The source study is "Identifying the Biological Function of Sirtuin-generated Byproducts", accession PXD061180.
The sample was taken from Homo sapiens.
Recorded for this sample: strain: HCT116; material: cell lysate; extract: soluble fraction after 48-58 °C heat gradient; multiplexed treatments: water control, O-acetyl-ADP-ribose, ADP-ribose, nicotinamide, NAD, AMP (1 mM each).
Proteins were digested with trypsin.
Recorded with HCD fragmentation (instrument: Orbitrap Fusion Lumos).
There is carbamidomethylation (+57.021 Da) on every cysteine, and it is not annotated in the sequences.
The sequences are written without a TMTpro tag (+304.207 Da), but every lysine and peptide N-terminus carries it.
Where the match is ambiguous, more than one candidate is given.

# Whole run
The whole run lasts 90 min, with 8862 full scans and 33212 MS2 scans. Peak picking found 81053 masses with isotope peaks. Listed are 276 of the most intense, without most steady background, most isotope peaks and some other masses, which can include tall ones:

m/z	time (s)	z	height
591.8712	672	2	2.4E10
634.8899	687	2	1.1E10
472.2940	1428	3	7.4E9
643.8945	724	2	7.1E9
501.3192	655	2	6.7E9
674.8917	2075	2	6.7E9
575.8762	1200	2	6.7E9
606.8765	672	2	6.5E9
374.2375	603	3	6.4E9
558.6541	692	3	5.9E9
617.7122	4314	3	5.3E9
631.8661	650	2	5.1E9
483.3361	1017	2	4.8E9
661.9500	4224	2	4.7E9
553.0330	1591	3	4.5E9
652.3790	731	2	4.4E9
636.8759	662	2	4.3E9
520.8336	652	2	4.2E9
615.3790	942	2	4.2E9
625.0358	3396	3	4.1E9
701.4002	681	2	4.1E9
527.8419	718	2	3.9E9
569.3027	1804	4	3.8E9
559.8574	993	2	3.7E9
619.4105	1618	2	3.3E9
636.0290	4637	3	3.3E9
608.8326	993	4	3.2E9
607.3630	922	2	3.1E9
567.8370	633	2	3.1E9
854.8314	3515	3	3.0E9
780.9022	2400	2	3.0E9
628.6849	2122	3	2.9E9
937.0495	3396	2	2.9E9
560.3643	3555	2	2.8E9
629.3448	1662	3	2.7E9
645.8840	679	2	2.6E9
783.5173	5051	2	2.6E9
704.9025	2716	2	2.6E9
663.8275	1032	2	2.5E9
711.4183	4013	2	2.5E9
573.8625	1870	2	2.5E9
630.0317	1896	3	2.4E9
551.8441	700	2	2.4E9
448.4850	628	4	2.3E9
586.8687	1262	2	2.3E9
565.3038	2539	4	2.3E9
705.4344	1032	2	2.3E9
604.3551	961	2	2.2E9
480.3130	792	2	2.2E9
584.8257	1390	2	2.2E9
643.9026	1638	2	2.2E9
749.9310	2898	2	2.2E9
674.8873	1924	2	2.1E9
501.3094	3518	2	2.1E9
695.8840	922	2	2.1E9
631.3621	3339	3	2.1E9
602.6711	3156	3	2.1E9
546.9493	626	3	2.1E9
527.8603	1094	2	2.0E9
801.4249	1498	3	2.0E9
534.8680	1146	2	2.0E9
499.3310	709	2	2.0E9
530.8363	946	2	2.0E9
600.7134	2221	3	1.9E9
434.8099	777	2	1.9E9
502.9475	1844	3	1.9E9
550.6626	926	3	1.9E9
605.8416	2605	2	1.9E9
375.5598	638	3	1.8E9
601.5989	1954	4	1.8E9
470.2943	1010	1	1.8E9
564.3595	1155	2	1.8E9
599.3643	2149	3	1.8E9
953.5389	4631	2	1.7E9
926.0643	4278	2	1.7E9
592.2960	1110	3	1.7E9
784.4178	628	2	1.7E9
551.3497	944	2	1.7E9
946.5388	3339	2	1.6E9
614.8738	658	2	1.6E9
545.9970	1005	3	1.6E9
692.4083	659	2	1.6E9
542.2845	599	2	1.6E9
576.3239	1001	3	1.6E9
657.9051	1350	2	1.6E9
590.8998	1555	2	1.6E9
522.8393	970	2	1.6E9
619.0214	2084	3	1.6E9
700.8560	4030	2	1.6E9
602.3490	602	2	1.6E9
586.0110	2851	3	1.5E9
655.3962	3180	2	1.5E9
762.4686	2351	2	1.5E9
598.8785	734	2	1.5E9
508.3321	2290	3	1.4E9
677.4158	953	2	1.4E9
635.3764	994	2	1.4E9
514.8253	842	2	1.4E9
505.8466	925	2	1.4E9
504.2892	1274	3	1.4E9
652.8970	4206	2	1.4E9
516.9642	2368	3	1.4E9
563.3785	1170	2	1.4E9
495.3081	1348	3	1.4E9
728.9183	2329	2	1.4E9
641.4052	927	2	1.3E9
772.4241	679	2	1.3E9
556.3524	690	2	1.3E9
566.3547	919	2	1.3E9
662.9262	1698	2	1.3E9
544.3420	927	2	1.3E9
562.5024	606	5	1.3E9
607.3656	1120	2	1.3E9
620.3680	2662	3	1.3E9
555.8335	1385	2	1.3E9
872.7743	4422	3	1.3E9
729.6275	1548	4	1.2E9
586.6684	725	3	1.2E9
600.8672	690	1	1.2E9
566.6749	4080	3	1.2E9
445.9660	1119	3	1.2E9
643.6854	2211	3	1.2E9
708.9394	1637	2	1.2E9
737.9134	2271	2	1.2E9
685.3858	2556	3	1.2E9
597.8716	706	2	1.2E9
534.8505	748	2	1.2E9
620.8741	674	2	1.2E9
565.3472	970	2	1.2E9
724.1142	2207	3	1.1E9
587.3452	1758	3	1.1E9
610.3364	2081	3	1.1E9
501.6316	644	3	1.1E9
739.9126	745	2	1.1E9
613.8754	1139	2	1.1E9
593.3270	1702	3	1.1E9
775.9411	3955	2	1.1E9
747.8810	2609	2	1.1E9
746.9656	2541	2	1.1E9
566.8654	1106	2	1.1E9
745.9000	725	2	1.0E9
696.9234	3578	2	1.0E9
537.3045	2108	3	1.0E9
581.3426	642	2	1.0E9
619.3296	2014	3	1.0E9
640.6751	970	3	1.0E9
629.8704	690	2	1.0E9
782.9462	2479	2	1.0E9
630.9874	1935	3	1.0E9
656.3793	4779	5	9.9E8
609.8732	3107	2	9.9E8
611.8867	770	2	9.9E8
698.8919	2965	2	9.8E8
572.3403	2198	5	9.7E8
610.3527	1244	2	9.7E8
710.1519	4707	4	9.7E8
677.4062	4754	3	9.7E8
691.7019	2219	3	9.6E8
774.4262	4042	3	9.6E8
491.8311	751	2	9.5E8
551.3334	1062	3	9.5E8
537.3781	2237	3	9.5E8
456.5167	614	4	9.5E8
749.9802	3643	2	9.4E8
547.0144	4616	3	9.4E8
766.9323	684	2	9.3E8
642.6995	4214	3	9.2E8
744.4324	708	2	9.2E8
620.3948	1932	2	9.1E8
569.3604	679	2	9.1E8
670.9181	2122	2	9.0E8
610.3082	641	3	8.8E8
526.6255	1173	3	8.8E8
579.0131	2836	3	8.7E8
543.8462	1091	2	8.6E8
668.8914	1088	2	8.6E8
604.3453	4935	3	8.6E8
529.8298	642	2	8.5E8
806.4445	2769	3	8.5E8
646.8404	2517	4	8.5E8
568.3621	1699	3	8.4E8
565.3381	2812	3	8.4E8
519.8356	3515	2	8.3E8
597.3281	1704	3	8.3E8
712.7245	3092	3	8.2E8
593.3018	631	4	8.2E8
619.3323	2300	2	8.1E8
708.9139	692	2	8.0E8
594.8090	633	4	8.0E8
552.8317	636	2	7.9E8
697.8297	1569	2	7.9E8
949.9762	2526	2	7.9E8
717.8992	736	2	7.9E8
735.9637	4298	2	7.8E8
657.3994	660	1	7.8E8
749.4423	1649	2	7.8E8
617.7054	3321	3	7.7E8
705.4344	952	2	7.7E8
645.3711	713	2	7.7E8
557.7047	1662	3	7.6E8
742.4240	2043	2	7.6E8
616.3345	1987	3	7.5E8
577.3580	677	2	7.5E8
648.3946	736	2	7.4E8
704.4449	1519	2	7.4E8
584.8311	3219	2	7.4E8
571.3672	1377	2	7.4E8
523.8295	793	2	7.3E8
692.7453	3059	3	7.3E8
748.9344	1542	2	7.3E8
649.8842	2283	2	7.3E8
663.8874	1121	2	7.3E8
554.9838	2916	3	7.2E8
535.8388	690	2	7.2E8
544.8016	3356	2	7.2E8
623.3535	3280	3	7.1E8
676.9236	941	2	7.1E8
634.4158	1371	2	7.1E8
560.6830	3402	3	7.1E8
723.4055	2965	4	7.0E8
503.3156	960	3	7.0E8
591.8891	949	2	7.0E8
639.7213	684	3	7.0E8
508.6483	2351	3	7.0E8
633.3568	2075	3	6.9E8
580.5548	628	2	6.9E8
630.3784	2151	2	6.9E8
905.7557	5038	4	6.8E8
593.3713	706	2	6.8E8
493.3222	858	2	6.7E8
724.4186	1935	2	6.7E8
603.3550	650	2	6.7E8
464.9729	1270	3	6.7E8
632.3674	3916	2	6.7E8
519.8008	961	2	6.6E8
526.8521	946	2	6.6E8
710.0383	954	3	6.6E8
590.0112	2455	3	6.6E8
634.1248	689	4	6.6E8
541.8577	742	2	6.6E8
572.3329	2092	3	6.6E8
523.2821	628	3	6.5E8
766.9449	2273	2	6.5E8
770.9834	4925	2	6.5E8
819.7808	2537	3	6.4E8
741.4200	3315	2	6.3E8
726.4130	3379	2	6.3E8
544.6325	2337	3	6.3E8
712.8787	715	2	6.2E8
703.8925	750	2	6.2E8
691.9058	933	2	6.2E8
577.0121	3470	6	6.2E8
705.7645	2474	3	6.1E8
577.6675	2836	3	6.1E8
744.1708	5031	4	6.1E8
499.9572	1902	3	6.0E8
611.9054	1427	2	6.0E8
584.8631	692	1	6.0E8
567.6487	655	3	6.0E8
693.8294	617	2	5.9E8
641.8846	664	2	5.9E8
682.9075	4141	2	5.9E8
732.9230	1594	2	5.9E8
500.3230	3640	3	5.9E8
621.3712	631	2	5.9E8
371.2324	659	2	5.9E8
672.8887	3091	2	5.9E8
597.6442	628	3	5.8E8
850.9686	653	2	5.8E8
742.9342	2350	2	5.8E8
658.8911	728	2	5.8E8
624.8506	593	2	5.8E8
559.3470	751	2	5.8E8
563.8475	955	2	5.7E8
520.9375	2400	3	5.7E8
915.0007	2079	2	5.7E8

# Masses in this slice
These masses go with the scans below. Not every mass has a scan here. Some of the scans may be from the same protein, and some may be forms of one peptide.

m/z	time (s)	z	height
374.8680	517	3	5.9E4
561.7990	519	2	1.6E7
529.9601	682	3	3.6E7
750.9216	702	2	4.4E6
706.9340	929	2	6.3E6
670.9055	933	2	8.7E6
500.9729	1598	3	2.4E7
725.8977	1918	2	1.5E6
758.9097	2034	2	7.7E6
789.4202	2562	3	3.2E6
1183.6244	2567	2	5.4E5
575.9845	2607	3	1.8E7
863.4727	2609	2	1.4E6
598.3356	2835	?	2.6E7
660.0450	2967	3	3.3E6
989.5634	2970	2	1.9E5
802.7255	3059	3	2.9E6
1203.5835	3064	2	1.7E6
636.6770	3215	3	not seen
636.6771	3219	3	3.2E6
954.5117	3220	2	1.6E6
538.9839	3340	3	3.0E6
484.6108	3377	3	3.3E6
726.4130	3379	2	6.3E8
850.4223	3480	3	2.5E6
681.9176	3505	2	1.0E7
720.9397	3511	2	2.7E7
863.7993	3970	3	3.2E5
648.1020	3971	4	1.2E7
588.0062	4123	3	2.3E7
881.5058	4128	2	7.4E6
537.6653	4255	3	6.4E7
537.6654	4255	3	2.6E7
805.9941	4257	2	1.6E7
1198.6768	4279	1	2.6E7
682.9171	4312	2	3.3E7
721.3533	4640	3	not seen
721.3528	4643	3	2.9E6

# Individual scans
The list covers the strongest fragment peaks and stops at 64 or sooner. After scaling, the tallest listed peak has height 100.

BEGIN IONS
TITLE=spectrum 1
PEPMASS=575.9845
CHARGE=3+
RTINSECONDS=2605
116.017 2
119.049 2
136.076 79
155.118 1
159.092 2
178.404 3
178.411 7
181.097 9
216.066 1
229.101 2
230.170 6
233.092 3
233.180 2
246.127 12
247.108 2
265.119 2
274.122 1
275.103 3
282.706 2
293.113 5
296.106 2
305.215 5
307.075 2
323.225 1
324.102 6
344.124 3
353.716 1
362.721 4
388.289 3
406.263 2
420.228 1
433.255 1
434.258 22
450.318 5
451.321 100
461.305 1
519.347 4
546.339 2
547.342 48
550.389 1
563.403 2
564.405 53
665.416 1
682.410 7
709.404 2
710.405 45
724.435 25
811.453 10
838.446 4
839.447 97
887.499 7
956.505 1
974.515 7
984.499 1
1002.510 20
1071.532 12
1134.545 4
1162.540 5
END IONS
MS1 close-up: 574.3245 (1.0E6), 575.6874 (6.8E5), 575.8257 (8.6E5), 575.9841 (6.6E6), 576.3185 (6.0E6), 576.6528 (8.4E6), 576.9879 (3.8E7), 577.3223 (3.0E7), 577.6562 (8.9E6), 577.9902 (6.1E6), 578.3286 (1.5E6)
Peak identities:
451.321: y1 +K
564.405: y2 +I
282.706: y2^2+
724.435: y3 +C
362.721: y3^2+
887.499: y4 +Y
434.258: b1 +E
547.342: b2 +L
710.405: b3 +Y
839.447: b4 +E
1002.510: b5 +Y
1162.540: b6 +C
984.499: b5-H2O
406.263: a1
519.347: a2
682.410: a3
811.453: a4
974.515: a5
1134.545: a6
246.127: int. CI-CO
265.119: int. YE-CO
274.122: int. CI
275.103: int. YE-H2O
293.113: int. YE
296.106: int. YC-CO
324.102: int. YC
136.076: imm(Y)
305.215: tag ion
Hits: {"ELYEYCIK": "confident, 99%"}

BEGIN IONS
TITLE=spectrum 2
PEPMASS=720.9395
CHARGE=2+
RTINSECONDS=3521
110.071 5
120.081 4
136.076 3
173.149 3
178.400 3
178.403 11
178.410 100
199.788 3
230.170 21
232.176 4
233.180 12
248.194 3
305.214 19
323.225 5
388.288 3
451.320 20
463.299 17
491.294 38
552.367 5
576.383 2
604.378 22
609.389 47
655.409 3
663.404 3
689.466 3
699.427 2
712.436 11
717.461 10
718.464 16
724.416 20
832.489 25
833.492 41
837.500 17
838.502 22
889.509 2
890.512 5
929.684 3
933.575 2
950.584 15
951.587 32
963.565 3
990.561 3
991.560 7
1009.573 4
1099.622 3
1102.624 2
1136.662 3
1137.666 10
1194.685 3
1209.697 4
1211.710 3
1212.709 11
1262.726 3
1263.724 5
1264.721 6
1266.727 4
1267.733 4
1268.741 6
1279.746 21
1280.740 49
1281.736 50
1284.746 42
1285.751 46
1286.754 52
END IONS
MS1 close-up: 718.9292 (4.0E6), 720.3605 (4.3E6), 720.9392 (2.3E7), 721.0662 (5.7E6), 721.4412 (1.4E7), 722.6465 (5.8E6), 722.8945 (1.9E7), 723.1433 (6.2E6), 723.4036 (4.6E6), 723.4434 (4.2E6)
Peak identities:
451.320: y1 +K
552.367: y2 +T
609.389: y3 +G
724.416: y4 +D
837.500: y5 +L
950.584: y6 +L
491.294: b1 +W
604.378: b2 +L
717.461: b3 +L
832.489: b4 +D
889.509: b5 +G
990.561: b6 +T
463.299: a1
576.383: a2
689.466: a3
305.214: tag ion
Hits: {"WLLDGTK": "confident, 99%"}

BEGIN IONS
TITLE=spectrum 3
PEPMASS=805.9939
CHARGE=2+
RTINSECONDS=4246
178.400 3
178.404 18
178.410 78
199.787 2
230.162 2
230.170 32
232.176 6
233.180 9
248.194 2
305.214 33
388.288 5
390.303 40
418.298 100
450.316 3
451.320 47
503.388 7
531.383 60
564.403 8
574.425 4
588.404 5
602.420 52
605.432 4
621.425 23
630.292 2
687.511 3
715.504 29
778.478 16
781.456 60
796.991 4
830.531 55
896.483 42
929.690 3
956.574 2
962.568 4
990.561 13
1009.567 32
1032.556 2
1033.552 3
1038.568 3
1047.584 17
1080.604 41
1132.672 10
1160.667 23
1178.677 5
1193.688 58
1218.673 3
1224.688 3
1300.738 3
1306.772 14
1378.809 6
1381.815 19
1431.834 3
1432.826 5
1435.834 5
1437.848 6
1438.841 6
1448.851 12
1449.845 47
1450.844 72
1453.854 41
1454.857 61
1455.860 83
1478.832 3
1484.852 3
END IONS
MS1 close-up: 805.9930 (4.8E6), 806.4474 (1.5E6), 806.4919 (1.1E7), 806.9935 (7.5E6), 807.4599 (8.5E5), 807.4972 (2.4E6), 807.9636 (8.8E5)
Peak identities:
451.320: y1 +K
564.403: y2 +L
621.425: y3 +G
781.456: y4 +C
896.483: y5 +D
1009.567: y6 +L
1080.604: y7 +A
1193.688: y8 +L
418.298: b1 +I
531.383: b2 +L
602.420: b3 +A
715.504: b4 +L
830.531: b5 +D
990.561: b6 +C
1047.584: b7 +G
1160.667: b8 +L
390.303: a1
503.388: a2
574.425: a3
687.511: a4
962.568: a6
1132.672: a8
796.991: prec-H2O^2+
305.214: tag ion
Hits: {"ILALDCGLK": "confident, 99%"}

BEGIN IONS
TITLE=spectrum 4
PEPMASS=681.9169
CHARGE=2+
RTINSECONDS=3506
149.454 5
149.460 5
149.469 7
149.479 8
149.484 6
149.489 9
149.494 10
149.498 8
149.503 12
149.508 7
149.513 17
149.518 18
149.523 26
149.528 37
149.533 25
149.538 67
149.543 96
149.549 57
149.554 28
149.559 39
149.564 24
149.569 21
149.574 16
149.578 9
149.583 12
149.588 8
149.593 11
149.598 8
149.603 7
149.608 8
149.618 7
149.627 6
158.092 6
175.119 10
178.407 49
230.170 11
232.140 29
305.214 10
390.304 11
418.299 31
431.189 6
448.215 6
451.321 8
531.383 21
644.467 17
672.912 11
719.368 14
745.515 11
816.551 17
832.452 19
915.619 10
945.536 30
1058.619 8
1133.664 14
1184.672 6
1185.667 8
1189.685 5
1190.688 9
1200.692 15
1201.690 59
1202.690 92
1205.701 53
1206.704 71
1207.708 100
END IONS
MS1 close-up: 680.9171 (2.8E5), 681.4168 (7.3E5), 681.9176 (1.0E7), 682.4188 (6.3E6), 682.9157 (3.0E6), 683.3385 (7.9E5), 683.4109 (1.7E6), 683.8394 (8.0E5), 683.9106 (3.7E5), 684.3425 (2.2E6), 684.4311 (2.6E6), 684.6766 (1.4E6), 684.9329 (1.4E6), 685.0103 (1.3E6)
Peak identities:
175.119: y1 +R
232.140: y2 +G
448.215: y4 +SE
719.368: y7 +TAV
832.452: y8 +L
945.536: y9 +L
418.299: b1 +L
531.383: b2 +L
644.467: b3 +L
745.515: b4 +T
816.551: b5 +A
915.619: b6 +V
158.092: y1-NH3
431.189: y4-NH3
390.304: a1
672.912: prec-H2O^2+
305.214: tag ion
Hits: {"LLLTAVSEGR": "confident, 99%"}

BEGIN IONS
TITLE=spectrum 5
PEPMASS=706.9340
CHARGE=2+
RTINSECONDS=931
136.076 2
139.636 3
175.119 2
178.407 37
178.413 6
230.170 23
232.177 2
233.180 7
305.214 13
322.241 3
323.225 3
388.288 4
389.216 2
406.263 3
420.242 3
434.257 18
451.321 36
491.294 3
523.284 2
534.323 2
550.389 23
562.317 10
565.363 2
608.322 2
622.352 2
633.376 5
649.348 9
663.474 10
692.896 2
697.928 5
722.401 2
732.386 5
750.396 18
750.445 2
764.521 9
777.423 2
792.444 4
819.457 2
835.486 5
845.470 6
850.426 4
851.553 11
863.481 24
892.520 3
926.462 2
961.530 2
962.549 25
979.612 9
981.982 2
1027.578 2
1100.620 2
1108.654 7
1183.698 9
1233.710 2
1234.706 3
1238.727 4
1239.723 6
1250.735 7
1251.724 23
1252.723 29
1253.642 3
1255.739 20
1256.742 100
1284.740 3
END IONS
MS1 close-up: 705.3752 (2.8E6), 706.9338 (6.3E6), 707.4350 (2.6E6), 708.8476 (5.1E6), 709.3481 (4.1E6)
Peak identities:
451.321: y1 +K
550.389: y2 +V
663.474: y3 +I
764.521: y4 +T
851.553: y5 +S
979.612: y6 +Q
434.257: b1 +E
562.317: b2 +Q
649.348: b3 +S
750.396: b4 +T
863.481: b5 +I
962.549: b6 +V
732.386: b4-H2O
845.470: b5-H2O
406.263: a1
534.323: a2
722.401: a4
835.486: a5
697.928: prec-H2O^2+
305.214: tag ion
Hits: {"EQSTIVK": "confident, 99%"}

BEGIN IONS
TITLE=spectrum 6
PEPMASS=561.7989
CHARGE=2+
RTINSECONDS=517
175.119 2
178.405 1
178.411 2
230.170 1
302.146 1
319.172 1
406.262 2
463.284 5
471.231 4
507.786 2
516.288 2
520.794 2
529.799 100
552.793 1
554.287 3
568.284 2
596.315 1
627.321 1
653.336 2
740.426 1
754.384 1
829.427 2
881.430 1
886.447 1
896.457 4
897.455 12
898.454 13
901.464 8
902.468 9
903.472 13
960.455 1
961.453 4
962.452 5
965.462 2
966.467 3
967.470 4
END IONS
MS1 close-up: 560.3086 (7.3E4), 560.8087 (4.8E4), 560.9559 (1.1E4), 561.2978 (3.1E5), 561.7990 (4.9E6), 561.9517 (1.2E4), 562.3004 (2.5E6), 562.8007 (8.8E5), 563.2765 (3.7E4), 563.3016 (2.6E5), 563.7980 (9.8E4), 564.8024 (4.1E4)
Peak identities:
175.119: y1 +R
319.172: y3 +GS
406.262: b1 +T
463.284: b2 +G
302.146: y3-NH3
596.315: y6-CH4SO
653.336: y7-CH4SO
740.426: b5-CH4SO
529.799: prec-CH4SO^2+
552.793: prec-H2O^2+
Hits: {"TGPPM[Oxidation]GSR": "fairly confident, 90%"}

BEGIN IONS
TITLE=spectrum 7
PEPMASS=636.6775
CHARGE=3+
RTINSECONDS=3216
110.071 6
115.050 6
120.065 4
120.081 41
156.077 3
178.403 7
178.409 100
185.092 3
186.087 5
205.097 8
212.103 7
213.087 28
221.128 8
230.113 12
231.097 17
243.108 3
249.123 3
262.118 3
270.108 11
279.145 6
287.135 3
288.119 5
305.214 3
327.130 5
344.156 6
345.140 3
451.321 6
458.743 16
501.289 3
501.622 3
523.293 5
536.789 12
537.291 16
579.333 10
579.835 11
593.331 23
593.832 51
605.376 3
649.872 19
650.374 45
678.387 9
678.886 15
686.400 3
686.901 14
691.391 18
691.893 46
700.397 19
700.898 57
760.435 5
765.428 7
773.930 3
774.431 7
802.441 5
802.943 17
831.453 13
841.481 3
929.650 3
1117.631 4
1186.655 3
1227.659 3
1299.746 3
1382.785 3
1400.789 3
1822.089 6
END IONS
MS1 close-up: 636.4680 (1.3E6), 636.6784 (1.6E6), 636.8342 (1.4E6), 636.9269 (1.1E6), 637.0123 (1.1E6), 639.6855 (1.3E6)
Peak identities:
120.065: y1 +T
458.743: b5^2+
536.789: b7^2+ +GV
593.331: b8^2+ +L
649.872: b9^2+ +L
700.397: b10^2+ +T
773.930: b11^2+ +F
802.441: b12^2+ +G
230.113: y2-H2O
231.097: y2-NH3
287.135: y3-H2O
288.119: y3-NH3
344.156: y4-H2O
345.140: y4-NH3
691.391: b10-H2O^2+
243.108: int. GGQ
262.118: int. FGG
270.108: int. PDG
120.081: imm(F)
305.214: tag ion
537.291: b7^2+ 13C
Hits: {"NERPDGVLLTFGGQT": "confident, 99%"}

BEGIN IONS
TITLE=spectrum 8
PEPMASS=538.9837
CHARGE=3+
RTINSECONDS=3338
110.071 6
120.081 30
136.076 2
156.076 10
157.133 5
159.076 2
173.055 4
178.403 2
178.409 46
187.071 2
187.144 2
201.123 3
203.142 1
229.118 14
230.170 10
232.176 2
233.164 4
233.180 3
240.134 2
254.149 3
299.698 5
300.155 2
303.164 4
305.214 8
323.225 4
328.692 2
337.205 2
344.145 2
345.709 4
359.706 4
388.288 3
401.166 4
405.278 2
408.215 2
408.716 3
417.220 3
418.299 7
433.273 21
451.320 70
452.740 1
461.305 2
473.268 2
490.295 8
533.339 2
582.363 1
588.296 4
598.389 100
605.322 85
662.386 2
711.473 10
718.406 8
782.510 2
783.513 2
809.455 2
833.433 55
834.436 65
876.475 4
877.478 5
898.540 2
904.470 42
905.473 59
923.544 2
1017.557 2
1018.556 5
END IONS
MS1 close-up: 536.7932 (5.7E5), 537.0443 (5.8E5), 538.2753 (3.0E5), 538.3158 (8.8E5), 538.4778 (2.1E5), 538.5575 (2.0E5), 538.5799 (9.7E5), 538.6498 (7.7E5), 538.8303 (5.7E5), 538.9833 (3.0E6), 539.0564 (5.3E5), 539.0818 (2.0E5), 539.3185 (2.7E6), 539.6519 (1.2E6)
Peak identities:
451.320: y1 +K
598.389: y2 +F
299.698: y2^2+
711.473: y3 +I
782.510: y4 +A
433.273: b1 +Q
490.295: b2 +G
605.322: b3 +D
718.406: b4 +I
833.433: b5 +D
904.470: b6 +A
1017.557: b7 +I
473.268: b2-NH3
588.296: b3-NH3
405.278: a1
876.475: a6
159.076: int. DA-CO
173.055: int. GD
187.071: int. DA
201.123: int. DI-CO
229.118: int. DI
300.155: int. IDA
344.145: int. DID
401.166: int. GDID
120.081: imm(F)
305.214: tag ion
Hits: {"QGDIDAIFK": "confident, 99%"}

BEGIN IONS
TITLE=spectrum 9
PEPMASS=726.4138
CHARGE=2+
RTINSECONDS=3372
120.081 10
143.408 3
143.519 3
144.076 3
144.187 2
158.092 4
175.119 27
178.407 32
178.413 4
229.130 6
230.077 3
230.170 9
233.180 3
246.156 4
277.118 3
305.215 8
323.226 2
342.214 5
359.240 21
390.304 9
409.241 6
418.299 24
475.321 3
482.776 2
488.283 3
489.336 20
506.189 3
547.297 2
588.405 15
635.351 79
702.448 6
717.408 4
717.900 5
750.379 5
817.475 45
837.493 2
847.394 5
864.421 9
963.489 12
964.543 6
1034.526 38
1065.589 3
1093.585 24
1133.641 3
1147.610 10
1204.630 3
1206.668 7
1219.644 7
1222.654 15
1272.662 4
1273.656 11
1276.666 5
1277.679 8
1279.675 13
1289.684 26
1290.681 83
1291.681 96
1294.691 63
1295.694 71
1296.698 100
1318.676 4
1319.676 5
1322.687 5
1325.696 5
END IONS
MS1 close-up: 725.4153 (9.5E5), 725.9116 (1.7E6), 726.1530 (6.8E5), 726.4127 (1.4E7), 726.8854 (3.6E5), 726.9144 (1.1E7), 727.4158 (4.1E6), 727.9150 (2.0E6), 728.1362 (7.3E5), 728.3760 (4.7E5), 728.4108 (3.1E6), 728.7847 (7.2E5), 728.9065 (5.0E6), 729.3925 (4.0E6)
Peak identities:
175.119: y1 +R
246.156: y2 +A
359.240: y3 +L
488.283: y4 +E
635.351: y5 +F
750.379: y6 +D
864.421: y7 +N
963.489: y8 +V
1034.526: y9 +A
418.299: b1 +L
489.336: b2 +A
588.405: b3 +V
702.448: b4 +N
817.475: b5 +D
964.543: b6 +F
1093.585: b7 +E
1206.668: b8 +L
158.092: y1-NH3
229.130: y2-NH3
342.214: y3-NH3
847.394: y7-NH3
390.304: a1
1065.589: a7
717.408: prec-H2O^2+
717.900: prec-NH3^2+
506.189: int. NDFE
120.081: imm(F)
305.215: tag ion
Hits: {"LAVNDFELAR": "confident, 99%"}

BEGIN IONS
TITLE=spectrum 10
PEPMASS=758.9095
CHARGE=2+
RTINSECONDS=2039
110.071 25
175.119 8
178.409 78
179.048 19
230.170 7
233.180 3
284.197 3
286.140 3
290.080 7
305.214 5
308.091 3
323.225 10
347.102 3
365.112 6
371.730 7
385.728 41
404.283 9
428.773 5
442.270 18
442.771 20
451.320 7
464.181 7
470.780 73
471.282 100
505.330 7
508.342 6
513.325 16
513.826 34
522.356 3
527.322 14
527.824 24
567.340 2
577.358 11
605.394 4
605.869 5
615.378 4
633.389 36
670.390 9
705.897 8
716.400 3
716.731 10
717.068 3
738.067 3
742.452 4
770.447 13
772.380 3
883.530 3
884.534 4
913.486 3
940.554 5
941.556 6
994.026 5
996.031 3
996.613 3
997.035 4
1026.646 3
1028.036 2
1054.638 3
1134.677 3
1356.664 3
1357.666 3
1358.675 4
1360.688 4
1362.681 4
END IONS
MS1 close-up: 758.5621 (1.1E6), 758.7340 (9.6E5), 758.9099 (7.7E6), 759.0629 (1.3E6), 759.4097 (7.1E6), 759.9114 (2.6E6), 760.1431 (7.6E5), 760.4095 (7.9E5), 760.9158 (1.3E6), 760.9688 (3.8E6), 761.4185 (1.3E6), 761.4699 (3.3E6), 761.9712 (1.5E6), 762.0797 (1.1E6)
Peak identities:
179.048: y1 +C
308.091: y2 +E
365.112: y3 +G
464.181: y4 +V
404.283: b1 +V
505.330: b2 +T
633.389: b3 +Q
770.447: b4 +H
883.530: b5 +L
442.270: b5^2+
940.554: b6 +G
470.780: b6^2+
527.322: b7^2+ +I
290.080: y2-H2O
347.102: y3-H2O
615.378: b3-H2O
605.394: a3
742.452: a4
284.197: int. LGI
286.140: int. VGE
110.071: imm(H)
305.214: tag ion
442.771: b5^2+ 13C
941.556: b6 13C
Hits: {"VTQHLGIVGEC": "confident, 99%"}

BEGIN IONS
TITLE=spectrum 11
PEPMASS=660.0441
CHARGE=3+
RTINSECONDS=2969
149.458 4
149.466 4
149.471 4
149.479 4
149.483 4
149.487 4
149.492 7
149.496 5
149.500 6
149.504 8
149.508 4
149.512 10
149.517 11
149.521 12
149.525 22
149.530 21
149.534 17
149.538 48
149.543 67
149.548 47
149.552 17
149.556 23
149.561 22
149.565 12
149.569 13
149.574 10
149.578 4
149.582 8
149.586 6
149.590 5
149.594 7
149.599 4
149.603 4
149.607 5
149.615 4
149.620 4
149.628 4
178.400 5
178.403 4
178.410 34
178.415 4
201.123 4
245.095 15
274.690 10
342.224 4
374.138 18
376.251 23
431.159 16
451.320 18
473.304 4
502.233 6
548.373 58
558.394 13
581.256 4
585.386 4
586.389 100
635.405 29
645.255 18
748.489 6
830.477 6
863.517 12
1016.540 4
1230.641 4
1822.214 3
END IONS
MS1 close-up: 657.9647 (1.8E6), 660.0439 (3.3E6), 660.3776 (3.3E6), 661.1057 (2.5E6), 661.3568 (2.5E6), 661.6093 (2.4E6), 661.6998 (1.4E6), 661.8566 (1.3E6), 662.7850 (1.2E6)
Peak identities:
451.320: y1 +K
548.373: y2 +P
274.690: y2^2+
635.405: y3 +S
748.489: y4 +I
863.517: y5 +D
376.251: b1 +A
473.304: b2 +P
586.389: b3 +L
830.477: b5 +PM[Oxidation]
1016.540: b7 +EG
1230.641: b9 +VD
558.394: a3
374.138: int. PM[Oxidation]E
431.159: int. PM[Oxidation]EG
645.255: int. PM[Oxidation]EGVD
Hits: {"APLPM[Oxidation]EGVDISPK": "confident, 99%"}

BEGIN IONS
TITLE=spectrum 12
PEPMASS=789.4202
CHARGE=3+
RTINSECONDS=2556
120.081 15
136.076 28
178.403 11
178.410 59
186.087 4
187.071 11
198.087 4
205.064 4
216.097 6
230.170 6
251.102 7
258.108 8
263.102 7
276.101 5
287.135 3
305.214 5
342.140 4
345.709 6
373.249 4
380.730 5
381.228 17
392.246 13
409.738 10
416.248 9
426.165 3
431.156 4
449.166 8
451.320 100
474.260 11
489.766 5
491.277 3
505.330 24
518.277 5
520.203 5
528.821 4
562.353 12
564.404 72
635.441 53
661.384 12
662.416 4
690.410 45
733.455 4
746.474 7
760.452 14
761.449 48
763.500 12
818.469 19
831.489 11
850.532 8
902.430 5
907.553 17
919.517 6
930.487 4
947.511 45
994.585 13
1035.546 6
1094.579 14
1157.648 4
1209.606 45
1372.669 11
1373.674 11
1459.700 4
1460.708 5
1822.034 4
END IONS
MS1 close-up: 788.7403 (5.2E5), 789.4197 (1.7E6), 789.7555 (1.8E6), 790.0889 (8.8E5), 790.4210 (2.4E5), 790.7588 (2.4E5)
Peak identities:
451.320: y1 +K
564.404: y2 +I
635.441: y3 +A
763.500: y4 +Q
850.532: y5 +S
907.553: y6 +G
994.585: y7 +S
1157.648: y8 +Y
392.246: b1 +S
505.330: b2 +I
562.353: b3 +G
690.410: b4 +Q
761.449: b5 +A
818.469: b6 +G
947.511: b7 +E
1094.579: b8 +F
1209.606: b9 +D
1372.669: b10 +Y
1459.700: b11 +S
746.474: y4-NH3
930.487: b7-NH3
662.416: a4
733.455: a5
919.517: a7
186.087: int. GQ
187.071: int. GE
198.087: int. SQ-H2O
216.097: int. SQ
251.102: int. YS
258.108: int. AGE
263.102: int. FD
287.135: int. SQA
426.165: int. FDY
449.166: int. GEFD
120.081: imm(F)
136.076: imm(Y)
305.214: tag ion
1373.674: b10 13C
1460.708: b11 13C
Hits: {"SIGQAGEFDYSGSQAIK": "confident, 99%"}

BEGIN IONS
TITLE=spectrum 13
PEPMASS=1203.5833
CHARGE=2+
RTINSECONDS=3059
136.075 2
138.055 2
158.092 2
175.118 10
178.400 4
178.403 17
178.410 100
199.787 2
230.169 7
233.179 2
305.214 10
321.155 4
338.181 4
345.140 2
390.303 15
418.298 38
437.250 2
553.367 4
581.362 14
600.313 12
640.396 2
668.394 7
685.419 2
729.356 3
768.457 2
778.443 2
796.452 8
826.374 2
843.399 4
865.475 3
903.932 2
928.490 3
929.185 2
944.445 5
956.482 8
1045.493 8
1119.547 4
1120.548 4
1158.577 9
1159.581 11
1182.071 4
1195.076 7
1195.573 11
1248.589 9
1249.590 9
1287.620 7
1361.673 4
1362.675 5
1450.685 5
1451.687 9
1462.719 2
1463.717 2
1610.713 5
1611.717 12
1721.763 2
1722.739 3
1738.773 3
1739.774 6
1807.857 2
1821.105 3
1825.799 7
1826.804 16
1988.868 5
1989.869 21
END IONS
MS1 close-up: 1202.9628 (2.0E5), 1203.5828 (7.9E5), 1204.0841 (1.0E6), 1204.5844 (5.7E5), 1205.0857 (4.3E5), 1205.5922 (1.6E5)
Peak identities:
175.118: y1 +R
338.181: y2 +Y
437.250: y3 +V
600.313: y4 +Y
729.356: y5 +E
843.399: y6 +N
944.445: y7 +T
1045.493: y8 +T
1158.577: y9 +L
1287.620: y10 +E
1450.685: y11 +Y
1610.713: y12 +C
1738.773: y13 +Q
1825.799: y14 +S
1988.868: y15 +Y
418.298: b1 +L
581.362: b2 +Y
668.394: b3 +S
796.452: b4 +Q
956.482: b5 +C
1119.547: b6 +Y
1248.589: b7 +E
1361.673: b8 +L
1462.719: b9 +T
158.092: y1-NH3
321.155: y2-NH3
826.374: y6-NH3
778.443: b4-H2O
390.303: a1
553.367: a2
640.396: a3
768.457: a4
928.490: a5
1195.076: prec-NH3^2+
345.140: int. TNE
136.075: imm(Y)
305.214: tag ion
1120.548: b6 13C
1159.581: y9 13C
1195.573: prec-NH3^2+ 13C
1249.590: b7 13C
1362.675: b8 13C
1451.687: y11 13C
1463.717: b9 13C
Hits: {"LYSQCYELTTNEYVYR": "confident, 99%"}

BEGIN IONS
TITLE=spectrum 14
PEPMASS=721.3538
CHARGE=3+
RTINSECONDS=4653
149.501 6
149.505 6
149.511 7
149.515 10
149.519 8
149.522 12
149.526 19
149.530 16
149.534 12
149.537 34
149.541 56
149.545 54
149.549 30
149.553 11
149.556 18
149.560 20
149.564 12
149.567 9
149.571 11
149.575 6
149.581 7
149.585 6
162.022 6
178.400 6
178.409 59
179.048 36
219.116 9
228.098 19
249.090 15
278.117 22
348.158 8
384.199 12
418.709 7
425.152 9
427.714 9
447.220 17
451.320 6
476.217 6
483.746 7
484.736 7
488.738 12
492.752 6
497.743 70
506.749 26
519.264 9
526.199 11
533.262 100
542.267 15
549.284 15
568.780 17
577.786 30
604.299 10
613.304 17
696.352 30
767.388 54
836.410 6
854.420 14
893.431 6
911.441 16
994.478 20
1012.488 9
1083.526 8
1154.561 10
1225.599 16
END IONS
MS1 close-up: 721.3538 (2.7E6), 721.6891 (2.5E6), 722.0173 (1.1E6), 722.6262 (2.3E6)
Peak identities:
179.048: y1 +C
278.117: y2 +V
425.152: y3 +M[Oxidation]
526.199: y4 +T
549.284: b2 +ED
696.352: b3 +F
767.388: b4 +A
854.420: b5 +S
911.441: b6 +G
1012.488: b7 +T
1083.526: b8 +A
1154.561: b9 +A
1225.599: b10 +A
836.410: b5-H2O
893.431: b6-H2O
994.478: b7-H2O
348.158: int. TM[Oxidation]V
Hits: {"EDFASGTAAALAGGITM[Oxidation]VC": "confident, 99%"}

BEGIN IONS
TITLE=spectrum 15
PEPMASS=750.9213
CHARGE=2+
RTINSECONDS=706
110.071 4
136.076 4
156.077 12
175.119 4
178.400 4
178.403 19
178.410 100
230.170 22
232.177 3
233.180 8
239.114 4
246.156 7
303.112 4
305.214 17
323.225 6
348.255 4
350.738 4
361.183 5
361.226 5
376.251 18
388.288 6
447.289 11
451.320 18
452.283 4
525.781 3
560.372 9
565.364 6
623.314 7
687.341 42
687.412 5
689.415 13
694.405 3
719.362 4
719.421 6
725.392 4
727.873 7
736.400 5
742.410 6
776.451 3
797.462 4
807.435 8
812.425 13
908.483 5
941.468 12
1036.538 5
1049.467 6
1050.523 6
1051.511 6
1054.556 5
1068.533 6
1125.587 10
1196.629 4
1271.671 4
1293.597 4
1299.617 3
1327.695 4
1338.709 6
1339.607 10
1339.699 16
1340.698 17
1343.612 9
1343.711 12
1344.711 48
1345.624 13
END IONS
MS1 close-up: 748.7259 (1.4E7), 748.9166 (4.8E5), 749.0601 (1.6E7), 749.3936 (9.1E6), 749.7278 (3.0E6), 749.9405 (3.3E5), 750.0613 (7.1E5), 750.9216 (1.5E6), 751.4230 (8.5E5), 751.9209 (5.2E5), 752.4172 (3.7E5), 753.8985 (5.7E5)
Peak identities:
451.320: y1 +K
565.364: y2 +N
725.392: y3 +C
812.425: y4 +S
941.468: y5 +E
1054.556: y6 +I
1125.587: y7 +A
376.251: b1 +A
447.289: b2 +A
560.372: b3 +I
689.415: b4 +E
776.451: b5 +S
1050.523: b7 +CN
1036.538: y6-H2O
348.255: a1
742.410: prec-NH3^2+
305.214: tag ion
Hits: {"AAIESCNK": "confident, 99%"}

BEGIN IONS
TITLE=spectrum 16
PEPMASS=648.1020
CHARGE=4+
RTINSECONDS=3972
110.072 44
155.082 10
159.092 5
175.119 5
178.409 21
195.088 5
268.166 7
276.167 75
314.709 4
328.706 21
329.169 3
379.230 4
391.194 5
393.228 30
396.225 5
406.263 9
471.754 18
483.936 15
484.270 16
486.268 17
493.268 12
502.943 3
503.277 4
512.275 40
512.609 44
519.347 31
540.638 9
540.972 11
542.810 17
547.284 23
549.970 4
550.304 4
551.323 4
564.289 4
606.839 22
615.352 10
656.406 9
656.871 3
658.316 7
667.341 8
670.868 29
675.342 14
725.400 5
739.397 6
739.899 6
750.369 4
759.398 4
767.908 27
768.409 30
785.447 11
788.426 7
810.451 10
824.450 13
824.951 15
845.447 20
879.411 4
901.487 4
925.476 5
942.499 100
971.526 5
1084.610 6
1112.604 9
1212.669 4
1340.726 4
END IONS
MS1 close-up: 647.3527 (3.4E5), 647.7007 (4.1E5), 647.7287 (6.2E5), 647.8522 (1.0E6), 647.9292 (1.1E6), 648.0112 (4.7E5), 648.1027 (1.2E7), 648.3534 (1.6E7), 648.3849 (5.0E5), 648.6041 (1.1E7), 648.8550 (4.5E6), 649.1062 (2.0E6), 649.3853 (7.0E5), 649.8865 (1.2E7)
Peak identities:
175.119: y1 +R
276.167: y2 +T
391.194: y3 +D
547.284: y5 +GV
675.342: y6 +Q
788.426: y7 +L
845.447: y8 +G
942.499: y9 +P
471.754: y9^2+
1112.604: y11 +GI
406.263: b1 +T
519.347: b2 +L
656.406: b3 +H
328.706: b3^2+
785.447: b4 +E
393.228: b4^2+
971.526: b5 +W
486.268: b5^2+
1084.610: b6 +L
542.810: b6^2+
1212.669: b7 +Q
606.839: b7^2+
1340.726: b8 +Q
670.868: b8^2+
739.397: b9^2+ +H
493.268: b9^3+
767.908: b10^2+ +G
512.275: b10^3+
824.450: b11^2+ +I
549.970: b11^3+
901.487: b13^2+ +PG
658.316: y6-NH3
329.169: y6-H2O^2+
925.476: y9-NH3
759.398: b10-NH3^2+
155.082: int. PG
195.088: int. HG
268.166: int. GIP
396.225: int. PGLQ
110.072: imm(H)
159.092: imm(W)
512.609: b10^3+ 13C
550.304: b11^3+ 13C
739.899: b9^2+ 13C
768.409: b10^2+ 13C
824.951: b11^2+ 13C
Hits: {"TLHEWLQQHGIPGLQGVDTR": "confident, 99%"}

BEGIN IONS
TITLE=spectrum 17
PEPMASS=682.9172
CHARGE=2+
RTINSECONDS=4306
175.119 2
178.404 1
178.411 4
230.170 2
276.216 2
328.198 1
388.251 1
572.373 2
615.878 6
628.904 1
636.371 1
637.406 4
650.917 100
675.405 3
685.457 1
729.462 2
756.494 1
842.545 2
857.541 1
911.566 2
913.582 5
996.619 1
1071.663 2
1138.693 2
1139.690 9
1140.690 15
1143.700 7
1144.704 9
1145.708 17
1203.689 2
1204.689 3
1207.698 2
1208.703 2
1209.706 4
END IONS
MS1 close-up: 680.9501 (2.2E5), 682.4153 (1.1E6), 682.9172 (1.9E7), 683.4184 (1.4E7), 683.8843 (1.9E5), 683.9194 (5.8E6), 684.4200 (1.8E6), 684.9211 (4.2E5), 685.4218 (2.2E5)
Peak identities:
175.119: y1 +R
729.462: y7
842.545: y8 +L
913.582: y9 +A
636.371: b3 +M[Oxidation]AL
328.198: y3-NH3
572.373: b3-CH4SO
685.457: b4-CH4SO
756.494: b5-CH4SO
857.541: b6-CH4SO
650.917: prec-CH4SO^2+
Hits: {"M[Oxidation]ALLATVLGR": "fairly confident, 90%"}

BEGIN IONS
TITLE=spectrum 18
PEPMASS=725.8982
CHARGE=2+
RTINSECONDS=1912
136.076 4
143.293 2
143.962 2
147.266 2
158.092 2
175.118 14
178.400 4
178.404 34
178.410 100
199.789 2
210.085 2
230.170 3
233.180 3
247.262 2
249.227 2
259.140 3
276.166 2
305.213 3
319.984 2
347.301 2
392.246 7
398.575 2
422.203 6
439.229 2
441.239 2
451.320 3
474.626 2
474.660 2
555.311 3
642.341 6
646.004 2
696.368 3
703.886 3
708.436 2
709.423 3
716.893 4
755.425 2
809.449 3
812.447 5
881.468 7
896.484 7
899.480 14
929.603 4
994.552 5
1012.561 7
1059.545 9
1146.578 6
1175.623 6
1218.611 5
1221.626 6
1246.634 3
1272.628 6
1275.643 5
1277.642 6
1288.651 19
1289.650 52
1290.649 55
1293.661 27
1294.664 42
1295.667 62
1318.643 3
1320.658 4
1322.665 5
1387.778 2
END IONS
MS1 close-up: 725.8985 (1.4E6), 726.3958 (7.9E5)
Peak identities:
175.118: y1 +R
276.166: y2 +T
439.229: y3 +Y
696.368: y6 +GSI
809.449: y7 +L
896.484: y8 +S
1059.545: y9 +Y
392.246: b1 +S
555.311: b2 +Y
642.341: b3 +S
755.425: b4 +L
812.447: b5 +G
899.480: b6 +S
1012.561: b7 +I
1175.623: b8 +Y
158.092: y1-NH3
259.140: y2-NH3
422.203: y3-NH3
881.468: b6-H2O
994.552: b7-H2O
716.893: prec-H2O^2+
136.076: imm(Y)
305.213: tag ion
Hits: {"SYSLGSIYTR": "confident, 99%"}

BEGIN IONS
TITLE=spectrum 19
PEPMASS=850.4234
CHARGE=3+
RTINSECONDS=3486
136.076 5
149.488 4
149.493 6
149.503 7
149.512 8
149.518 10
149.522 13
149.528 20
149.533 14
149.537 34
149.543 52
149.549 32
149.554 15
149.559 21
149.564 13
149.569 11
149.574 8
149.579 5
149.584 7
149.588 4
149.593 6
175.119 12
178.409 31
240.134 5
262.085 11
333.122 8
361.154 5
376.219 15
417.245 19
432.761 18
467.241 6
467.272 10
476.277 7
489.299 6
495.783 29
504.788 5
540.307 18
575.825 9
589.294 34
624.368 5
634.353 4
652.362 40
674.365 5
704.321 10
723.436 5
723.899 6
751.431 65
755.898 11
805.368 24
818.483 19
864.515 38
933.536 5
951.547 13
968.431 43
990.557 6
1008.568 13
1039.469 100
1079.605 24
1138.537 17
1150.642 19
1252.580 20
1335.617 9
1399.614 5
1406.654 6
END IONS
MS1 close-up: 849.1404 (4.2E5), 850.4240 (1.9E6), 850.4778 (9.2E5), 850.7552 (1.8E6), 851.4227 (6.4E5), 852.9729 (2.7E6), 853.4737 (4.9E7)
Peak identities:
175.119: y1 +R
417.245: y3 +LE
589.294: y5 +GD
704.321: y6 +D
805.368: y7 +T
968.431: y8 +Y
1039.469: y9 +A
1138.537: y10 +V
1252.580: y11 +N
1399.614: y12 +M[Oxidation]
489.299: b2 +PS
652.362: b3 +Y
751.431: b4 +V
864.515: b5 +L
951.547: b6 +S
1008.568: b7 +G
1079.605: b8 +A
1150.642: b9 +A
1335.617: y12-CH4SO
1406.654: y13-CH4SO
634.353: b3-H2O
933.536: b6-H2O
990.557: b7-H2O
624.368: a3
723.436: a4
262.085: int. M[Oxidation]N
333.122: int. AM[Oxidation]N
361.154: int. M[Oxidation]NV
136.076: imm(Y)
Hits: {"PSYVLSGAAM[Oxidation]NVAYTDGDLER": "confident, 99%"}

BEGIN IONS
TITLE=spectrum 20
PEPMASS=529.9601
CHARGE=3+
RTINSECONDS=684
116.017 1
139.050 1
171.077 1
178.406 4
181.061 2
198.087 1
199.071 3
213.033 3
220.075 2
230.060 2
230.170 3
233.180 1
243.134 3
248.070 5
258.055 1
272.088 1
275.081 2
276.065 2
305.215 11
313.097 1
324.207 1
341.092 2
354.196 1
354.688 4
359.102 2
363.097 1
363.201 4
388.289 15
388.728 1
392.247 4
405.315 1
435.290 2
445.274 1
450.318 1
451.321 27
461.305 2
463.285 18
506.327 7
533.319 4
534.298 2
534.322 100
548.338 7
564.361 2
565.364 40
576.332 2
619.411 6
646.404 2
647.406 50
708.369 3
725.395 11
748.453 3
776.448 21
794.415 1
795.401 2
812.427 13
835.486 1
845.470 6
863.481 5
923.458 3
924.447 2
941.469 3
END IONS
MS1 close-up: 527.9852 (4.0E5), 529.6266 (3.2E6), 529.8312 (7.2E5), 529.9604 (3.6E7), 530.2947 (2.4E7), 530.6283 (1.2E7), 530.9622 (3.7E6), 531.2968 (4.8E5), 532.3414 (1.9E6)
Compared with scan 15, the neutral mass is about 87.03 Da heavier. Recurring here: that scan's y1, y2, y3, y4 and y5. Shifted by that mass: that scan's b1 to 463.285 (b2 here), b2 to 534.322 (b3 here), b3 to 647.406 (b4 here), b4 to 776.448 (b5 here), b5 to 863.481 (b6 here).
Peak identities:
451.321: y1 +K
565.364: y2 +N
725.395: y3 +C
363.201: y3^2+
812.427: y4 +S
941.469: y5 +E
392.247: b1 +S
463.285: b2 +A
534.322: b3 +A
647.406: b4 +I
776.448: b5 +E
863.481: b6 +S
548.338: y2-NH3
708.369: y3-NH3
354.688: y3-NH3^2+
794.415: y4-H2O
795.401: y4-NH3
923.458: y5-H2O
924.447: y5-NH3
445.274: b2-H2O
845.470: b6-H2O
435.290: a2
506.327: a3
619.411: a4
748.453: a5
835.486: a6
220.075: int. SC-CO
230.060: int. SC-H2O
243.134: int. IE
248.070: int. SC
275.081: int. CN
305.215: tag ion
Hits: {"SAAIESCNK": "confident, 99%"}

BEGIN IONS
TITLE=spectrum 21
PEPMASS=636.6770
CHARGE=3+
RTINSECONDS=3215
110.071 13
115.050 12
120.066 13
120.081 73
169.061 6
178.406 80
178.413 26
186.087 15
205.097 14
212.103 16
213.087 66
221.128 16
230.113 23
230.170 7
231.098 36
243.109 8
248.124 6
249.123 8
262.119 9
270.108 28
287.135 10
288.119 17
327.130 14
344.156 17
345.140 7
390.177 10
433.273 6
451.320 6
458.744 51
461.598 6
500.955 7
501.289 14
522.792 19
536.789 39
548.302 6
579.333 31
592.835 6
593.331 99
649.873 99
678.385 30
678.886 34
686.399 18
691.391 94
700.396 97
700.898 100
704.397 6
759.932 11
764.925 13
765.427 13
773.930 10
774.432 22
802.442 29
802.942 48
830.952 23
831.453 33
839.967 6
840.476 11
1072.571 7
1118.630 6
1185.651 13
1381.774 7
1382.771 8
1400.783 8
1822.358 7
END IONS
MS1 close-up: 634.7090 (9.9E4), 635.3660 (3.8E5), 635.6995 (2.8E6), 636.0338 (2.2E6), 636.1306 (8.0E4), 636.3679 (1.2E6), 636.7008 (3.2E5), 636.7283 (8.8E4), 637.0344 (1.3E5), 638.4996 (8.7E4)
The same precursor as scan 7 and at about the same time. The peaks in common include scan 7's b5^2+, b7^2+, b8^2+, b9^2+, b10^2+, b11^2+, b12^2+ and y1.
Peak identities:
120.066: y1 +T
248.124: y2 +Q
548.302: b2 +NE
704.397: b3 +R
458.744: b5^2+ +PD
1072.571: b7 +GV
536.789: b7^2+
1185.651: b8 +L
593.331: b8^2+
649.873: b9^2+ +L
700.396: b10^2+ +T
773.930: b11^2+ +F
802.442: b12^2+ +G
830.952: b13^2+ +G
230.113: y2-H2O
231.098: y2-NH3
287.135: y3-H2O
288.119: y3-NH3
344.156: y4-H2O
345.140: y4-NH3
1381.774: b10-H2O
1382.771: b10-NH3
691.391: b10-H2O^2+
764.925: b11-H2O^2+
115.050: int. GG
186.087: int. GQ
205.097: int. FG
213.087: int. PD
221.128: int. TF-CO
243.109: int. GGQ
249.123: int. TF
262.119: int. FGG
270.108: int. PDG
390.177: int. FGGQ
120.081: imm(F)
700.898: b10^2+ 13C
765.427: b11-H2O^2+ 13C
802.942: b12^2+ 13C
831.453: b13^2+ 13C
Hits: {"NERPDGVLLTFGGQT": "confident, 99%"}

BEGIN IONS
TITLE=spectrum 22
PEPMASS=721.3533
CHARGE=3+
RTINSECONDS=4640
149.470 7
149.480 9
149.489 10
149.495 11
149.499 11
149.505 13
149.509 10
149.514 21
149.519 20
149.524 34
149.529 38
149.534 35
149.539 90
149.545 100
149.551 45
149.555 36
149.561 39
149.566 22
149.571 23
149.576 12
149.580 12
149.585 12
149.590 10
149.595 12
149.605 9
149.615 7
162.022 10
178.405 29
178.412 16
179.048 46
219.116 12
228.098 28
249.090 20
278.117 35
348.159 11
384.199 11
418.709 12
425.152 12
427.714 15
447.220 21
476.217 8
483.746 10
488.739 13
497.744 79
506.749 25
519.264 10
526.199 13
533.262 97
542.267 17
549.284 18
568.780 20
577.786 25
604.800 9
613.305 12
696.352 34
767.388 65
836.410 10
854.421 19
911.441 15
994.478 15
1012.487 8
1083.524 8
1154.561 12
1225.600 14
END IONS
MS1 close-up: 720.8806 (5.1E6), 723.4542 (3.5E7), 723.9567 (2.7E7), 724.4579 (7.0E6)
Same precursor as scan 14 and at about the same time. The peaks in common include scan 14's b7, b8, b9, b10, y1, y2, y3 and y4.
Peak identities:
179.048: y1 +C
278.117: y2 +V
425.152: y3 +M[Oxidation]
526.199: y4 +T
549.284: b2 +ED
696.352: b3 +F
767.388: b4 +A
854.421: b5 +S
911.441: b6 +G
1012.487: b7 +T
1083.524: b8 +A
1154.561: b9 +A
1225.600: b10 +A
836.410: b5-H2O
994.478: b7-H2O
348.159: int. TM[Oxidation]V
Hits: {"EDFASGTAAALAGGITM[Oxidation]VC": "confident, 99%"}

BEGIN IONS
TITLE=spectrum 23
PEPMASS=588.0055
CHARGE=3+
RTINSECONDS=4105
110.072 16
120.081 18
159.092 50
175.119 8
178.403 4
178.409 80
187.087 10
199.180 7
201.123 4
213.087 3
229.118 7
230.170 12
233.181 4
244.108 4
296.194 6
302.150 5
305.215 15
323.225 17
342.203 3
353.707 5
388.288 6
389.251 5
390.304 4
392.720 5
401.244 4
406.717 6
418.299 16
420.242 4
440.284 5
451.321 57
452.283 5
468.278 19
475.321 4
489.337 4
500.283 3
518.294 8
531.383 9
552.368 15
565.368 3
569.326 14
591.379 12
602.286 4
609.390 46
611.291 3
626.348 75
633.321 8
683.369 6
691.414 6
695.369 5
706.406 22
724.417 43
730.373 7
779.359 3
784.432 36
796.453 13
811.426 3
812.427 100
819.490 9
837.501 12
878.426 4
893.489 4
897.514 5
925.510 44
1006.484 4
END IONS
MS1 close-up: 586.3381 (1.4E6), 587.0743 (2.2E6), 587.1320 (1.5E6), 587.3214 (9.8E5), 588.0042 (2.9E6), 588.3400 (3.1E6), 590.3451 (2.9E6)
Compared with scan 2, this peptide measures about 321.13 Da heavier. Recurring here: scan 2's y1, y2, y3, y4 and y5. Moved by the same mass: that scan's b1 to 812.427 (b4 here), b2 to 925.510 (b5 here).
Peak identities:
451.321: y1 +K
552.368: y2 +T
609.390: y3 +G
724.417: y4 +D
837.501: y5 +L
468.278: b1 +Y
569.326: b2 +T
626.348: b3 +G
812.427: b4 +W
925.510: b5 +L
591.379: y3-H2O
296.194: y3-H2O^2+
706.406: y4-H2O
353.707: y4-H2O^2+
819.490: y5-H2O
440.284: a1
784.432: a4
897.514: a5
201.123: int. LD-CO
229.118: int. LD
244.108: int. GW
342.203: int. LLD
159.092: imm(W)
305.215: tag ion
Hits: {"YTGWLLDGTK": "confident, 99%"}

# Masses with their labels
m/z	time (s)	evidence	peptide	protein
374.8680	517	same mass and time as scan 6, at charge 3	TGPPM[Oxidation]GSR	EIF4H
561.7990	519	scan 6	TGPPM[Oxidation]GSR	EIF4H
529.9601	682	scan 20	SAAIESCNK	FKBP4
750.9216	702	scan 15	AAIESCNK	FKBP4
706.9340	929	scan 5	EQSTIVK	FKBP4
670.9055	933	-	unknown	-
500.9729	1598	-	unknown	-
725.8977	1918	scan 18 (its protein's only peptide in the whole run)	SYSLGSIYTR	TREX1 (rests on one peptide)
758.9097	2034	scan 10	VTQHLGIVGEC	CAD
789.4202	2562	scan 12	SIGQAGEFDYSGSQAIK	CAD
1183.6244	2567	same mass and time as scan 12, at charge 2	SIGQAGEFDYSGSQAIK	CAD
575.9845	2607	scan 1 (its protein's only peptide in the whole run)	ELYEYCIK	BUD31 (rests on one peptide)
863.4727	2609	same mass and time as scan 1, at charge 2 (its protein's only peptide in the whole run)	ELYEYCIK	BUD31 (rests on one peptide)
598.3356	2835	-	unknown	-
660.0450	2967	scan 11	APLPM[Oxidation]EGVDISPK	FKBP4
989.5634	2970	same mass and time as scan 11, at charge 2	APLPM[Oxidation]EGVDISPK	FKBP4
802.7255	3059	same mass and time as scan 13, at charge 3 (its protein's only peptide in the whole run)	LYSQCYELTTNEYVYR	PRKCSH (rests on one peptide)
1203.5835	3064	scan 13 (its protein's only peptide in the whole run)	LYSQCYELTTNEYVYR	PRKCSH (rests on one peptide)
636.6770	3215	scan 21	NERPDGVLLTFGGQT	CAD
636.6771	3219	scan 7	NERPDGVLLTFGGQT	CAD
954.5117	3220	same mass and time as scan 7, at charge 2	NERPDGVLLTFGGQT	CAD
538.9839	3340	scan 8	QGDIDAIFK	EIF4H
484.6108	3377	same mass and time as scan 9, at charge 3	LAVNDFELAR	FKBP4
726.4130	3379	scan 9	LAVNDFELAR	FKBP4
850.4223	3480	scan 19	PSYVLSGAAM[Oxidation]NVAYTDGDLER	CAD
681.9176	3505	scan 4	LLLTAVSEGR	CAD
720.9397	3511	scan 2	WLLDGTK	FKBP4
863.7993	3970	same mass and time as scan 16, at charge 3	TLHEWLQQHGIPGLQGVDTR	CAD
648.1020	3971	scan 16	TLHEWLQQHGIPGLQGVDTR	CAD
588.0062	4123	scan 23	YTGWLLDGTK	FKBP4
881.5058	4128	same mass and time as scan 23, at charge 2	YTGWLLDGTK	FKBP4
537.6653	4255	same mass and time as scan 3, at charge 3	ILALDCGLK	CAD
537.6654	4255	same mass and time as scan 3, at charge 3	ILALDCGLK	CAD
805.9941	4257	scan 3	ILALDCGLK	CAD
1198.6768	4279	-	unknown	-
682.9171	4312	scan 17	M[Oxidation]ALLATVLGR	CAD
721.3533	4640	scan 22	EDFASGTAAALAGGITM[Oxidation]VC	CAD
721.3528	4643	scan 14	EDFASGTAAALAGGITM[Oxidation]VC	CAD

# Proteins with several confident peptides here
- Scans 2, 5, 9, 11, 15, 20 and 23: 7 peptides of Peptidyl-prolyl cis-trans isomerase FKBP4 (FKBP4, Q02790). These scans cover residues 16-28, 57-66, 268-274, 336-344 and 364-373 of its 459 residues.
- Scans 3, 4, 7, 10, 12, 14, 16, 17, 19, 21 and 22: 9 peptides of Multifunctional protein CAD (CAD, P27708). These scans cover residues 103-122, 178-186, 405-421, 466-480, 655-665, 1089-1109, 1483-1501, 1713-1722 and 2215-2224 of its 2225 residues.
- Scans 6 and 8: 2 peptides of Eukaryotic translation initiation factor 4H (EIF4H, Q15056). These scans cover residues 55-63 and 176-183 of its 248 residues.